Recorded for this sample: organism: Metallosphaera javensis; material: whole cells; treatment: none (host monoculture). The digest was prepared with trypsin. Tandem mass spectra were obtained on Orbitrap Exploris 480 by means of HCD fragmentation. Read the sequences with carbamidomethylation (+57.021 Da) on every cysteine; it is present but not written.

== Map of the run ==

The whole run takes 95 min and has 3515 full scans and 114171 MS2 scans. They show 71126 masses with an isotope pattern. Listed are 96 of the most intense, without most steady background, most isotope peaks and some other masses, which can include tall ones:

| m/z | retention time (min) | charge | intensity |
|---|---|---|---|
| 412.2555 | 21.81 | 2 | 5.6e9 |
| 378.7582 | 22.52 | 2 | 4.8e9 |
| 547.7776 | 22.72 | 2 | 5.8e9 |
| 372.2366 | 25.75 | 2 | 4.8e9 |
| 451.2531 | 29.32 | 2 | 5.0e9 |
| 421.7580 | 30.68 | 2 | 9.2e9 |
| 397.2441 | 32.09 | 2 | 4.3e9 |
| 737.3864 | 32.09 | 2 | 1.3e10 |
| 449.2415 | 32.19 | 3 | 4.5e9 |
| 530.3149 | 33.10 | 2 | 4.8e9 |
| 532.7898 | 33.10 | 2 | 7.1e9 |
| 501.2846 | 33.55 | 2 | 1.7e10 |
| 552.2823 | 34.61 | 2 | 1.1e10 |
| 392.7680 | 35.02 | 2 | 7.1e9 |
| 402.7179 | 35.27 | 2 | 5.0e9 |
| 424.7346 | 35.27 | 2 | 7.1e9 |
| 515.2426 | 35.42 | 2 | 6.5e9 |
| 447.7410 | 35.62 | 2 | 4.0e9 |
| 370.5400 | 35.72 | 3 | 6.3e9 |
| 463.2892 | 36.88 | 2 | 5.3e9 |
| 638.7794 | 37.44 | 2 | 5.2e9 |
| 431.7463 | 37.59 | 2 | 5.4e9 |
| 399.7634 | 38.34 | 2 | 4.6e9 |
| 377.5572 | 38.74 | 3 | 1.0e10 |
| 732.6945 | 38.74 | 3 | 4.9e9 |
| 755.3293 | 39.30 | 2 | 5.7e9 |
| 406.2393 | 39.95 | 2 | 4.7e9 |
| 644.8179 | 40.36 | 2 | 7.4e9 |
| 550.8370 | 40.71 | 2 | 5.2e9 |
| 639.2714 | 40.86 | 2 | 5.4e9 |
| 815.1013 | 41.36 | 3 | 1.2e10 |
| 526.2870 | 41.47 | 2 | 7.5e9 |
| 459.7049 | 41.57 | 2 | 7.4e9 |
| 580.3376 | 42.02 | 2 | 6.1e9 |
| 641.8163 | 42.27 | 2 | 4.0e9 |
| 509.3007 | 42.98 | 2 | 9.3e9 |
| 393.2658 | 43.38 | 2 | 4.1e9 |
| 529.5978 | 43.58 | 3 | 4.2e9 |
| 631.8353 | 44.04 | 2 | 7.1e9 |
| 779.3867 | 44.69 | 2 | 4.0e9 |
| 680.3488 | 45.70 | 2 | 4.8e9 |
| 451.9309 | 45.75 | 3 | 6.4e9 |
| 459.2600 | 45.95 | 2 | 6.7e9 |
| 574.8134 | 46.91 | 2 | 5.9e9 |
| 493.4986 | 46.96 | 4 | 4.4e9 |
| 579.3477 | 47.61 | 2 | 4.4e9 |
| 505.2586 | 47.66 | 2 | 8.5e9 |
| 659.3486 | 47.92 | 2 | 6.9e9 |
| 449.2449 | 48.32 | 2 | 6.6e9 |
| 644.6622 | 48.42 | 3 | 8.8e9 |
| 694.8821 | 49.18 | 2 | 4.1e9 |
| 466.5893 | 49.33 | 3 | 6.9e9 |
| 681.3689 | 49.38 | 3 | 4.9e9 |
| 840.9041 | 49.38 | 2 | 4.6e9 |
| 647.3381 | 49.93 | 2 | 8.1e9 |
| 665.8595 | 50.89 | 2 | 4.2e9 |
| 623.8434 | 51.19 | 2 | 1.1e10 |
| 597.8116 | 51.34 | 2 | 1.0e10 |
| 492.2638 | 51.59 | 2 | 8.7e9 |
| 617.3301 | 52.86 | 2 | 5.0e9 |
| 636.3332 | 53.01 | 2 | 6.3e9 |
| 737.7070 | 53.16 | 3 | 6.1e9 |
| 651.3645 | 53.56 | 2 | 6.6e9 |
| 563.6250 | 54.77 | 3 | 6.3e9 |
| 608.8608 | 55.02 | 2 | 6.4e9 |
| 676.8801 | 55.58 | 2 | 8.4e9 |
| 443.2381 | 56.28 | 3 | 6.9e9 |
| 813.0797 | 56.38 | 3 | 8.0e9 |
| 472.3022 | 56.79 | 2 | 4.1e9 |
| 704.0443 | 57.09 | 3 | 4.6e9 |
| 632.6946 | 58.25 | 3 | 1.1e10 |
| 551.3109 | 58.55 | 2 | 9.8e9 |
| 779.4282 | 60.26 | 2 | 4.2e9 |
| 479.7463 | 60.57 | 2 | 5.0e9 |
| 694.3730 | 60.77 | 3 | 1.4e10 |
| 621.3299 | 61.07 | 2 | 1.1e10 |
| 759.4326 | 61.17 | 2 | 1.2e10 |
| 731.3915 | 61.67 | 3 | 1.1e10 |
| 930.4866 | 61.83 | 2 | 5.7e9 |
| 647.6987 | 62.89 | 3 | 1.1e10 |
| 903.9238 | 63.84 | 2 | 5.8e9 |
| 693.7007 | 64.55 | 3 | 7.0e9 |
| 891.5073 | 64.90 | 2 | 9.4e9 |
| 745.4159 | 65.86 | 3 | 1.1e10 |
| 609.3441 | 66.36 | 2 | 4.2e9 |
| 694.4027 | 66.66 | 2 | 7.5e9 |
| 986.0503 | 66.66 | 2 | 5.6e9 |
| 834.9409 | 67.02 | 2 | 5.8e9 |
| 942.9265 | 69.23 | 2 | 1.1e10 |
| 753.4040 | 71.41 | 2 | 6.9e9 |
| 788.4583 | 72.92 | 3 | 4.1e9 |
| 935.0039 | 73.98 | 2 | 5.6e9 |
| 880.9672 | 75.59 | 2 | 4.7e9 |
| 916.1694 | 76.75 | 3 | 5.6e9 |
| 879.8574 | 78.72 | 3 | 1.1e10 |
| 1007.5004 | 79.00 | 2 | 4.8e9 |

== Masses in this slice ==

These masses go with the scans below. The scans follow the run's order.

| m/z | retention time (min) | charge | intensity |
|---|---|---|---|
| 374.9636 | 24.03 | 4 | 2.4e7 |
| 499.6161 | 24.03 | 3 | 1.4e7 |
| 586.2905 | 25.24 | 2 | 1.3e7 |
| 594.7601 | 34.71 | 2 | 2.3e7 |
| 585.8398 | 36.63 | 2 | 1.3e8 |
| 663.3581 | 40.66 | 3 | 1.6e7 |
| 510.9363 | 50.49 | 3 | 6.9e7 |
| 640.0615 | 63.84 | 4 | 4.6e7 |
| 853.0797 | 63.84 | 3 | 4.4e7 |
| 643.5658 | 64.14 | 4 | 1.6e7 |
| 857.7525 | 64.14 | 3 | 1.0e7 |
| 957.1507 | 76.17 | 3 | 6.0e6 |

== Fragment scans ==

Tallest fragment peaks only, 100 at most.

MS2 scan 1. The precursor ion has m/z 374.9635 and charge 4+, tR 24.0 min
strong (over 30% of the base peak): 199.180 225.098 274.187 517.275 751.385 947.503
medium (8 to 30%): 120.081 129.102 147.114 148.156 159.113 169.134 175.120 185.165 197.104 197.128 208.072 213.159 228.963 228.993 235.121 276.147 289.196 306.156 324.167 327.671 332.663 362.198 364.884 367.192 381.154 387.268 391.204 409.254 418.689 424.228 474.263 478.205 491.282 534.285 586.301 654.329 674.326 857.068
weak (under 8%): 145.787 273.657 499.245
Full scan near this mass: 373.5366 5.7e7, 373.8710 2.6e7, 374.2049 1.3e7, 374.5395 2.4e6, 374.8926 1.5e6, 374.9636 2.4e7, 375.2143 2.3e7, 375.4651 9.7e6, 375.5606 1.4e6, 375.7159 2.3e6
Best hit: ILVSHPVPHGADVR [very strong, 99%]
Labelled peaks: 274.19 = y2, 751.39 = y7, 225.10 = internal SH, 199.18 = a2, 517.28 = y5, 947.50 = y9, 185.17 = internal LV-CO, 478.21 = internal PHGAD, 175.12 = y1, 169.13 = internal PV-CO, 362.20 = y10^3+, 367.19 = y7-H2O^2+, 235.12 = internal HP, 197.10 = internal SH-CO, 474.26 = y9^2+, 327.67 = y6^2+, 197.13 = internal PV, 306.16 = internal VSH-H2O, 654.33 = y6, 391.20 = y11^3+, 324.17 = internal VSH, 424.23 = y12^3+, 381.15 = internal HGAD, 213.16 = internal LV, 586.30 = y11^2+

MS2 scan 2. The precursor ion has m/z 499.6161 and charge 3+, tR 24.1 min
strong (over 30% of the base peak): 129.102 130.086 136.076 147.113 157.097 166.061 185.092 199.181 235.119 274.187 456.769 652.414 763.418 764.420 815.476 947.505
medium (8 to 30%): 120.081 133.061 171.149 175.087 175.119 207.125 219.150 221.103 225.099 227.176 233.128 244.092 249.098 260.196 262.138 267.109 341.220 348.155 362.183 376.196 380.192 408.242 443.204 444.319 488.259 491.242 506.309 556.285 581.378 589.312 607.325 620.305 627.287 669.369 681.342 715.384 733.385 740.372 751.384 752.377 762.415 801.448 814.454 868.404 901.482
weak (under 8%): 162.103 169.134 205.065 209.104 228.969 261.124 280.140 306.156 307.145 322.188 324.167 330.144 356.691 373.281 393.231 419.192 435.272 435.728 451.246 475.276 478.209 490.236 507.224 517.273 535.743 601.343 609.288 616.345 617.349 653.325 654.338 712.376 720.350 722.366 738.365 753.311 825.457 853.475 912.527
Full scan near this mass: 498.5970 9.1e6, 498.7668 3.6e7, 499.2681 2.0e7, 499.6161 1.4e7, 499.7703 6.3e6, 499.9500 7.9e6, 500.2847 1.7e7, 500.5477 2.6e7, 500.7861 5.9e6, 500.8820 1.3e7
Same neutral mass as scan 1, in a different charge state and at about the same time. The peaks in common include that scan's y1, y2, y5, y6, y7 and y9.
Best hit: ILVSHPVPHGADVR [strong, 85%]
Labelled peaks: 274.19 = y2, 199.18 = a2, 947.51 = y9, 751.38 = y7, 175.12 = y1, 227.18 = b2, 376.20 = y7^2+, 517.27 = y5, 654.34 = y6

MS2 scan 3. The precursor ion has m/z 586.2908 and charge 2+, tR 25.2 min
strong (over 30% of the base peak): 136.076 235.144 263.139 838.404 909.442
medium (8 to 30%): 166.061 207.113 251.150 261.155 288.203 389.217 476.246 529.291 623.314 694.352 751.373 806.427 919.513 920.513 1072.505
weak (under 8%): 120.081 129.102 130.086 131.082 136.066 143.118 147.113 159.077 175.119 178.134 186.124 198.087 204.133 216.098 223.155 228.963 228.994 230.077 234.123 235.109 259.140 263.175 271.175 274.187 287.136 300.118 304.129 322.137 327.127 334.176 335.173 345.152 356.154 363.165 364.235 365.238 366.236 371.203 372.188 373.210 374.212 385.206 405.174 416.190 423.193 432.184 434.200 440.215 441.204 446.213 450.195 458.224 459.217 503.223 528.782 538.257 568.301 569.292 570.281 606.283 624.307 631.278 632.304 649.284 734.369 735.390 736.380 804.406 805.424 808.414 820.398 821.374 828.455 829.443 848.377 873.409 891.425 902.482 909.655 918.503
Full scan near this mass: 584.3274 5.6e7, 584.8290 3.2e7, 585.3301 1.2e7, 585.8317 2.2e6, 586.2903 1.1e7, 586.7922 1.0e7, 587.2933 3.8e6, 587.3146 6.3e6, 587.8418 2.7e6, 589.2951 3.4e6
Best hit: VYASGAFSQGGK [very strong, 99%]
Labelled peaks: 136.08 = Y immonium, 235.14 = a2, 909.44 = y10, 263.14 = b2, 838.40 = y9, 476.25 = y5, 751.37 = y8, 623.31 = y6, 261.16 = y3, 1072.51 = y11, 207.11 = internal YA-CO, 389.22 = y4, 694.35 = y7, 334.18 = b3, 129.10 = y1-H2O, 372.19 = y4-NH3, 891.43 = y10-H2O, 120.08 = F immonium, 235.11 = internal YA, 216.10 = internal SQ, 147.11 = y1, 287.14 = internal ASGA, 198.09 = internal SQ-H2O, 204.13 = y2, 159.08 = internal AS, 363.17 = internal FSQ, 820.40 = y9-H2O, 371.20 = y4-H2O, 130.09 = y1-NH3, 434.20 = internal AFSQ, 322.14 = internal YAS, 459.22 = y5-NH3, 821.37 = y9-NH3, 186.12 = y2-H2O, 131.08 = internal AS-CO, 304.13 = internal YAS-H2O, 606.28 = y6-NH3

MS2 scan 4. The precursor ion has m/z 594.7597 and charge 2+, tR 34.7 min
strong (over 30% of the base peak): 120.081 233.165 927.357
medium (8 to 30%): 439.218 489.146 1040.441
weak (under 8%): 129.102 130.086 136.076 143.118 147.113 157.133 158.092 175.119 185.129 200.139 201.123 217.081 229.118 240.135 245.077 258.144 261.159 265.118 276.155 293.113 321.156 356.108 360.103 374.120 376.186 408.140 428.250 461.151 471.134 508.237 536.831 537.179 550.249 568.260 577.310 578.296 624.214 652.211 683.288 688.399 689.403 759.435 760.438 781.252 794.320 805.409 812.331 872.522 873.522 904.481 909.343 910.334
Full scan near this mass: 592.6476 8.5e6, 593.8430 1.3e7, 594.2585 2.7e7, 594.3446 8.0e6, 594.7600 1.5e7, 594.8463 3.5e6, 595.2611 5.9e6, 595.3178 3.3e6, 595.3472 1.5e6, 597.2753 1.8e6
Best hit: FLDEDEYEK selected as M+1 [very strong, 99%]
Labelled peaks: 120.08 = F immonium, 233.17 = a2, 927.36 = y7, 1040.44 = y8, 439.22 = y3, 489.15 = internal DEDE, 812.33 = y6, 245.08 = internal DE, 261.16 = b2, 276.16 = y2, 147.11 = y1, 683.29 = y5, 258.14 = y2-H2O, 568.26 = y4, 129.10 = y1-H2O, 360.10 = internal DED, 136.08 = Y immonium, 130.09 = y1-NH3, 293.11 = internal EY, 408.14 = internal DEY, 550.25 = y4-H2O, 794.32 = y6-H2O, 376.19 = b3, 909.34 = y7-H2O, 910.33 = y7-NH3, 374.12 = internal EDE, 217.08 = internal DE-CO, 265.12 = internal EY-CO, 229.12 = internal LD, 537.18 = internal EDEY, 201.12 = internal LD-CO, 356.11 = internal EDE-H2O

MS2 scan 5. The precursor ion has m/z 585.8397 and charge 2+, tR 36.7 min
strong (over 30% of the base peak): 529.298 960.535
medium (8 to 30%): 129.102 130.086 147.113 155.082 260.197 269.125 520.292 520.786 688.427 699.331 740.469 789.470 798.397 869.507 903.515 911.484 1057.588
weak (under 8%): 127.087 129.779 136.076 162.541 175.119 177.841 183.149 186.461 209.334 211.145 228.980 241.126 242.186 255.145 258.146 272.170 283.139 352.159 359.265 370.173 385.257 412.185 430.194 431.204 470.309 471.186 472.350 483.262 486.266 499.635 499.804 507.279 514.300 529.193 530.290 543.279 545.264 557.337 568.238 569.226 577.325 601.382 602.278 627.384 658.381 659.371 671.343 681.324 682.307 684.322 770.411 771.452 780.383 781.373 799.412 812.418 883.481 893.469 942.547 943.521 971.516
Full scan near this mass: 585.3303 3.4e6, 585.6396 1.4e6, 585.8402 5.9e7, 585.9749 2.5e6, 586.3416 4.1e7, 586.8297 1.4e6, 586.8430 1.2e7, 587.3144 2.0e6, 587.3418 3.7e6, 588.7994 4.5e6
Best hit: IPGNTSEIVIK [very strong, 99%]
Labelled peaks: 529.30 = y10^2+, 960.54 = y9, 129.10 = y1-H2O, 147.11 = y1, 260.20 = y2, 1057.59 = y10, 699.33 = b7, 520.79 = y10-NH3^2+, 155.08 = internal PG, 130.09 = y1-NH3, 903.52 = y8, 520.29 = y10-H2O^2+, 688.43 = y6, 789.47 = y7, 911.48 = b9, 269.13 = internal PGN, 359.27 = y3, 183.15 = a2, 812.42 = b8, 472.35 = y4, 370.17 = internal PGNT, 211.15 = b2, 127.09 = internal PG-CO, 682.31 = b7-NH3, 681.32 = b7-H2O, 242.19 = y2-H2O, 893.47 = b9-H2O, 577.33 = precursor-NH3^2+

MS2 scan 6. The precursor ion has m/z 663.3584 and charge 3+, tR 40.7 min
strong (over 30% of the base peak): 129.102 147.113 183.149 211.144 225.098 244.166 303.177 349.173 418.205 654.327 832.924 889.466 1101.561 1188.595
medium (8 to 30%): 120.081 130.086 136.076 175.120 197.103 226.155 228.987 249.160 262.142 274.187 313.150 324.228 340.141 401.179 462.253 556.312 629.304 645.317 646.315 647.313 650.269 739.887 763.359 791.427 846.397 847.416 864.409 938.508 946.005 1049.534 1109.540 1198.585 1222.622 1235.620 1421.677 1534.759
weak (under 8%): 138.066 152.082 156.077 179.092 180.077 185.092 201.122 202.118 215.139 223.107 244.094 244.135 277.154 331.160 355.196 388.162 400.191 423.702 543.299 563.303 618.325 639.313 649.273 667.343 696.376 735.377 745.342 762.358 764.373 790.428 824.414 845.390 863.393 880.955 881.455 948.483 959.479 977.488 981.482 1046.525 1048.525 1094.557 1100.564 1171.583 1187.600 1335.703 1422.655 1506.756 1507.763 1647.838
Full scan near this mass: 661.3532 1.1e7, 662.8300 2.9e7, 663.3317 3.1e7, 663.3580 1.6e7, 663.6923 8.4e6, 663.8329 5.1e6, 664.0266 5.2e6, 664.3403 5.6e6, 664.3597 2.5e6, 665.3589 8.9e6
Best hit: PLIWSRPPVEEQPSQPK [very strong, 99%]
Labelled peaks: 183.15 = a2, 211.14 = b2, 244.17 = y2, 832.92 = y14^2+, 889.47 = y15^2+, 147.11 = y1, 129.10 = y1-H2O, 946.01 = y16^2+, 130.09 = y1-NH3, 556.31 = y5, 739.89 = y13^2+, 313.15 = internal QPS, 226.16 = y2-H2O, 324.23 = b3, 1235.62 = y11, 355.20 = y3-NH3, 881.46 = y15-NH3^2+ 13C, 667.34 = y6-NH3, 618.33 = y11^2+, 824.41 = y14-NH3^2+, 880.96 = y15-NH3^2+, 696.38 = y12^2+

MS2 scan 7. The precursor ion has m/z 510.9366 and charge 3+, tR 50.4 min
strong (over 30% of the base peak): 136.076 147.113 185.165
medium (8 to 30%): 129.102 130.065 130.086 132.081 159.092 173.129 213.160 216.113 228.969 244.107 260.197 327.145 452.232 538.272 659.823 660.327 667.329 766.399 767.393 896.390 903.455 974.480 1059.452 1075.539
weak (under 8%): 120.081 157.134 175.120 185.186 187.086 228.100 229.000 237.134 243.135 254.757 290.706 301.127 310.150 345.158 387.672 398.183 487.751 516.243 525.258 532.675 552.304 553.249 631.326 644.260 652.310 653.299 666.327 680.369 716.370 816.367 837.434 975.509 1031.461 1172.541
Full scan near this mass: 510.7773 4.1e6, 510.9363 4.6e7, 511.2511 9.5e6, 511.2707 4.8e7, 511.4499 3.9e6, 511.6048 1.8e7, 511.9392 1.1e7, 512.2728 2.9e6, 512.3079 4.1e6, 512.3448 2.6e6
Best hit: VIGWTAHVDEYLK [very strong, 99%]
Labelled peaks: 185.17 = a2, 147.11 = y1, 136.08 = Y immonium, 660.33 = y11^2+ 13C, 129.10 = y1-H2O, 659.82 = y11^2+, 244.11 = internal GW, 1075.54 = y9, 130.09 = y1-NH3, 216.11 = internal GW-CO, 766.40 = y6, 159.09 = W immonium, 903.46 = y7, 452.23 = y7^2+, 667.33 = y5, 213.16 = b2, 538.27 = y9^2+, 260.20 = y2, 327.15 = internal GWT-H2O, 310.15 = internal TAH, 345.16 = internal GWT, 487.75 = y8^2+, 552.30 = y4, 716.37 = y12^2+, 237.13 = internal HV

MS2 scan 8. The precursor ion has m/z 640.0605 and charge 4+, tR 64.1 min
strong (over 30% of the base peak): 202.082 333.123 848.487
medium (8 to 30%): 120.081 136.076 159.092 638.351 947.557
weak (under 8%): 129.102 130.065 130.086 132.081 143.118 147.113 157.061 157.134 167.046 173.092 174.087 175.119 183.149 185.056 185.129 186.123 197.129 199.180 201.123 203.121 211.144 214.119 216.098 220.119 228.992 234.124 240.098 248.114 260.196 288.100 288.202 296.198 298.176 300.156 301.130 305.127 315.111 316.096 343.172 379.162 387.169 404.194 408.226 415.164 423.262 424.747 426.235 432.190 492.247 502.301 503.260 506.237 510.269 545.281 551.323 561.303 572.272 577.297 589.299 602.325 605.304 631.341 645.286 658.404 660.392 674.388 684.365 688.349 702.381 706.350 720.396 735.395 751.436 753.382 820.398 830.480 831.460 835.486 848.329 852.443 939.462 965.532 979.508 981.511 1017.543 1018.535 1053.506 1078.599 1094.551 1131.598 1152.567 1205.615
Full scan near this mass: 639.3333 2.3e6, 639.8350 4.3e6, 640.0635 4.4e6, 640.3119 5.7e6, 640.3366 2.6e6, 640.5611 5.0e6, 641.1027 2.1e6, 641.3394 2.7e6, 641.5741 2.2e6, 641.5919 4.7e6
Best hit: RADYVTNWWNVVNWDYAEKK [strong, 90%]
Labelled peaks: 159.09 = W immonium, 136.08 = Y immonium, 638.35 = y5, 147.11 = y1, 129.10 = y1-H2O, 506.24 = b4, 753.38 = y6, 820.40 = b7, 605.30 = b5, 343.17 = b3, 130.09 = y1-NH3, 1152.57 = y9, 1053.51 = y8, 688.35 = b6-H2O, 645.29 = b10-NH3^2+, 706.35 = b6, 939.46 = y7

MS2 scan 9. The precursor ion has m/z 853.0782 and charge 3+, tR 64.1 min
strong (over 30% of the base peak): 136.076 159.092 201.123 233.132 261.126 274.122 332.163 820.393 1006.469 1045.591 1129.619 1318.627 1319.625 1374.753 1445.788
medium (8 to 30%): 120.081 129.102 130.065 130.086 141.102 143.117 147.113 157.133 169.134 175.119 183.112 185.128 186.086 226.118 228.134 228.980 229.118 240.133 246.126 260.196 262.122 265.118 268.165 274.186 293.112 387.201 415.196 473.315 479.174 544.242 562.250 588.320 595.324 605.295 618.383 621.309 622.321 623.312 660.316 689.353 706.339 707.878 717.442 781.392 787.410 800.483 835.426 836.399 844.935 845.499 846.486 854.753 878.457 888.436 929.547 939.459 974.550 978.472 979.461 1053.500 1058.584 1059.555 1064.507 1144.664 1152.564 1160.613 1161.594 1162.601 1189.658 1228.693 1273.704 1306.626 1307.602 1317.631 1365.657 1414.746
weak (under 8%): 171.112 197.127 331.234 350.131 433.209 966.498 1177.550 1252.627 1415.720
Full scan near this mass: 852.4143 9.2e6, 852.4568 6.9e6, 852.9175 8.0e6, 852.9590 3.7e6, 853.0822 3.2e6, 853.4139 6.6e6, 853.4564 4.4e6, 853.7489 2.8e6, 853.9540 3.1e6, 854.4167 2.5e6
Same neutral mass as scan 8, at another charge and at about the same time. Shared peaks include that scan's b5, b6, b7, y1, y7, y8 and y9.
Best hit: RADYVTNWWNVVNWDYAEKK [strong, 90%]
Labelled peaks: 159.09 = W immonium, 136.08 = Y immonium, 1006.47 = b8, 820.39 = b7, 129.10 = y1-H2O, 147.11 = y1, 1053.50 = y8, 1152.56 = y9, 978.47 = a8, 1365.66 = y11, 605.30 = b5, 130.09 = y1-NH3, 706.34 = b6, 939.46 = y7

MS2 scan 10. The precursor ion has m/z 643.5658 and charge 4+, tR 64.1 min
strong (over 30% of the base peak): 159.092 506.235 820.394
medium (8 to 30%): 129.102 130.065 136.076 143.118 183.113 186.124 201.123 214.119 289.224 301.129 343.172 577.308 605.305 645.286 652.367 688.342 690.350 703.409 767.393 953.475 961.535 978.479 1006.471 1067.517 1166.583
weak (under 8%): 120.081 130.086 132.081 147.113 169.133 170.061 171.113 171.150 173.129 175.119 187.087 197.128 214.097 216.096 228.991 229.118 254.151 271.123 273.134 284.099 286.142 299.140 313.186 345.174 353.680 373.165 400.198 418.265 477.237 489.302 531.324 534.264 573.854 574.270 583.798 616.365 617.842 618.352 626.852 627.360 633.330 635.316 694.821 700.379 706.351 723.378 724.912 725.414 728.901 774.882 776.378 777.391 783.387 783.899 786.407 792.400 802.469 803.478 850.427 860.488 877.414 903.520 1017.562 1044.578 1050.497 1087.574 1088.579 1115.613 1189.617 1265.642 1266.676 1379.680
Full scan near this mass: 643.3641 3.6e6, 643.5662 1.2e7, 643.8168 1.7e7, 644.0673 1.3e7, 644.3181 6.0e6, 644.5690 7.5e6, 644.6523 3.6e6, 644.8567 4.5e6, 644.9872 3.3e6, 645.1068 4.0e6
Compared with scan 8, the neutral mass is about 14.02 Da heavier. The peaks in common include scan 8's b3, b4, b5, b6, b7 and y1. Moved by the same mass: that scan's y5 to 652.37, y6 to 767.39, y7 to 953.48, y8 to 1067.52, y9 to 1166.58.
Best hit: RADYVTNWWNVVNWDYAEK(+14.02)K [strong, 90%]
Labelled peaks: 159.09 = W immonium, 820.39 = b7, 506.24 = b4, 136.08 = Y immonium, 605.31 = b5, 1067.52 = y8, 186.12 = internal NV-CO, 1166.58 = y9, 343.17 = b3, 652.37 = y5, 767.39 = y6, 301.13 = internal NW, 214.12 = internal NV, 953.48 = y7, 201.12 = y3-NH3^2+, 690.35 = y11^2+, 129.10 = y1-H2O, 645.29 = b10-NH3^2+, 1006.47 = b8, 688.34 = b6-H2O, 978.48 = a8, 289.22 = y2, 577.31 = a5, 706.35 = b6, 783.39 = y12^2+, 583.80 = y9^2+, 489.30 = y4, 792.40 = a7, 400.20 = internal WNV, 273.13 = internal NW-CO, 1265.64 = y10, 147.11 = y1, 694.82 = b11-NH3^2+, 1379.68 = y11, 313.19 = internal NVV, 216.10 = internal TN, 633.33 = y10^2+, 1050.50 = y8-NH3, 774.88 = y12-NH3^2+, 534.26 = y8^2+, 353.68 = b6^2+, 130.09 = y1-NH3, 418.27 = y3, 373.17 = internal WW, 477.24 = y7^2+

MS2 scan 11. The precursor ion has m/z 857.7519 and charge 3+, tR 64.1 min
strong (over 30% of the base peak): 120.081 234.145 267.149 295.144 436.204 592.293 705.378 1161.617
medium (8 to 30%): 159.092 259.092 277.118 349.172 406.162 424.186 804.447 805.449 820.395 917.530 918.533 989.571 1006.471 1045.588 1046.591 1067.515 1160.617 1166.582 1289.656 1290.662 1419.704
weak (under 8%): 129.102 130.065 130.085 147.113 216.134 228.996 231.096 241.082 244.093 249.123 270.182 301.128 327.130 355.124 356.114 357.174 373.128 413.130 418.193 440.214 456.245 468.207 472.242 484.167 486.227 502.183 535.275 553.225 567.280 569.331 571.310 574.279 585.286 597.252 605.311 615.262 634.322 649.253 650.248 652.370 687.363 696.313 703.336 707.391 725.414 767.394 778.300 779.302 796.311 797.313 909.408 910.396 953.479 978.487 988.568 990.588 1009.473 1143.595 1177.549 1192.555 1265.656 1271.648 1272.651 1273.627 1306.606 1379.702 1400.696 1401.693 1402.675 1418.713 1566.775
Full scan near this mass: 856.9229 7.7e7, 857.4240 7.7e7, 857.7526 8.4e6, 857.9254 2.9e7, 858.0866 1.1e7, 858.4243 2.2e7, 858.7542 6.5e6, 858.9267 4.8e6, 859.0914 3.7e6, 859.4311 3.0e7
Best hit: RADYVTNWWNVVNWDYAEK(+14.02)K [very weak, 30%]; alternatively RADYVTNWWNVVNWDYAE(+14.02)KK [very weak, 10%]
The site of the modification is ambiguous.
Labelled peaks for the first candidate: 159.09 = W immonium, 1006.47 = b8, 820.40 = b7, 1166.58 = y9, 1067.52 = y8, 129.10 = y1-H2O, 147.11 = y1, 652.37 = y5, 1379.70 = y11, 1306.61 = b10, 978.49 = a8, 953.48 = y7, 605.31 = b5, 767.39 = y6, 1265.66 = y10, 703.34 = b11^2+, 130.09 = y1-NH3, 1192.56 = b9

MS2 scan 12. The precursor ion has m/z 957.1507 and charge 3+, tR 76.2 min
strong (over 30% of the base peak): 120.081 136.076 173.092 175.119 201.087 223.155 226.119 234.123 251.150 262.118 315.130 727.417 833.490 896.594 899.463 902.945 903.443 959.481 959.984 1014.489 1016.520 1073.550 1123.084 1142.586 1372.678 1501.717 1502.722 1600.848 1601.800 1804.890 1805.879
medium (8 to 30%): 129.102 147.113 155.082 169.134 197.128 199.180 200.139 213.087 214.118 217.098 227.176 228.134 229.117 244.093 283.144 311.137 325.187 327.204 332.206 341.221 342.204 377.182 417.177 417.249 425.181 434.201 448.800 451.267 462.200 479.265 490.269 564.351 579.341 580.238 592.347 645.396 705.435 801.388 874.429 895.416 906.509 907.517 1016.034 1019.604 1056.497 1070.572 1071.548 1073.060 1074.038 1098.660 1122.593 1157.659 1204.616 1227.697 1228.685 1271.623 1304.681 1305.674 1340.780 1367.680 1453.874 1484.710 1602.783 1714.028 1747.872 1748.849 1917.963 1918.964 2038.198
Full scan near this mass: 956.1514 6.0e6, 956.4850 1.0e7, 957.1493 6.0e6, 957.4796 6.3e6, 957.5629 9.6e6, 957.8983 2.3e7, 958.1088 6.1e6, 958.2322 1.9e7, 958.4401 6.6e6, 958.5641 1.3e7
Best hit: AENFYVNLLGFVETQ(+0.98)KDGDYLYLR selected as M+1 [strong, 90%]
Labelled peaks: 120.08 = F immonium, 136.08 = Y immonium, 315.13 = b3, 201.09 = b2, 1805.88 = y15 13C, 173.09 = a2, 1502.72 = y12 13C, 899.46 = y7, 727.42 = y5, 1501.72 = y12, 903.44 = y15^2+ 13C, 959.98 = y16^2+ 13C, 1804.89 = y15, 1014.49 = y8, 1372.68 = y11, 175.12 = y1, 1142.59 = y9, 959.48 = y16^2+, 902.95 = y15^2+, 377.18 = internal YVN, 434.20 = a4, 425.18 = internal NFY, 462.20 = b4, 1073.06 = y18^2+, 1271.62 = y10, 327.20 = internal VNL, 1122.59 = y19^2+, 1918.96 = y16 13C, 1367.68 = b12, 341.22 = internal NLL, 451.27 = y3, 1917.96 = y16, 417.25 = internal LGFV, 1484.71 = y12-NH3, 874.43 = y14^2+, 1016.03 = y17^2+, 564.35 = y4, 490.27 = internal YVNL, 1747.87 = y14

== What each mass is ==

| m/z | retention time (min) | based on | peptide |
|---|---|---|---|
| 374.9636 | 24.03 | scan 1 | ILVSHPVPHGADVR |
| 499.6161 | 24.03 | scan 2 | ILVSHPVPHGADVR |
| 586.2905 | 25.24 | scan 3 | VYASGAFSQGGK |
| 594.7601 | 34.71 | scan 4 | FLDEDEYEK selected as M+1 |
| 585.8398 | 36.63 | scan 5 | IPGNTSEIVIK |
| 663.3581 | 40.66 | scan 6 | PLIWSRPPVEEQPSQPK |
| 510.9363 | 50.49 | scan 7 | VIGWTAHVDEYLK |
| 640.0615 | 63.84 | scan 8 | RADYVTNWWNVVNWDYAEKK |
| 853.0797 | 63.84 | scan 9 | RADYVTNWWNVVNWDYAEKK |
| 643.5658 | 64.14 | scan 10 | RADYVTNWWNVVNWDYAEK(+14.02)K |
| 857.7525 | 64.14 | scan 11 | RADYVTNWWNVVNWDYAEK(+14.02)K (only a guess) |
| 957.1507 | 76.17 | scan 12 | AENFYVNLLGFVETQ(+0.98)KDGDYLYLR selected as M+1 |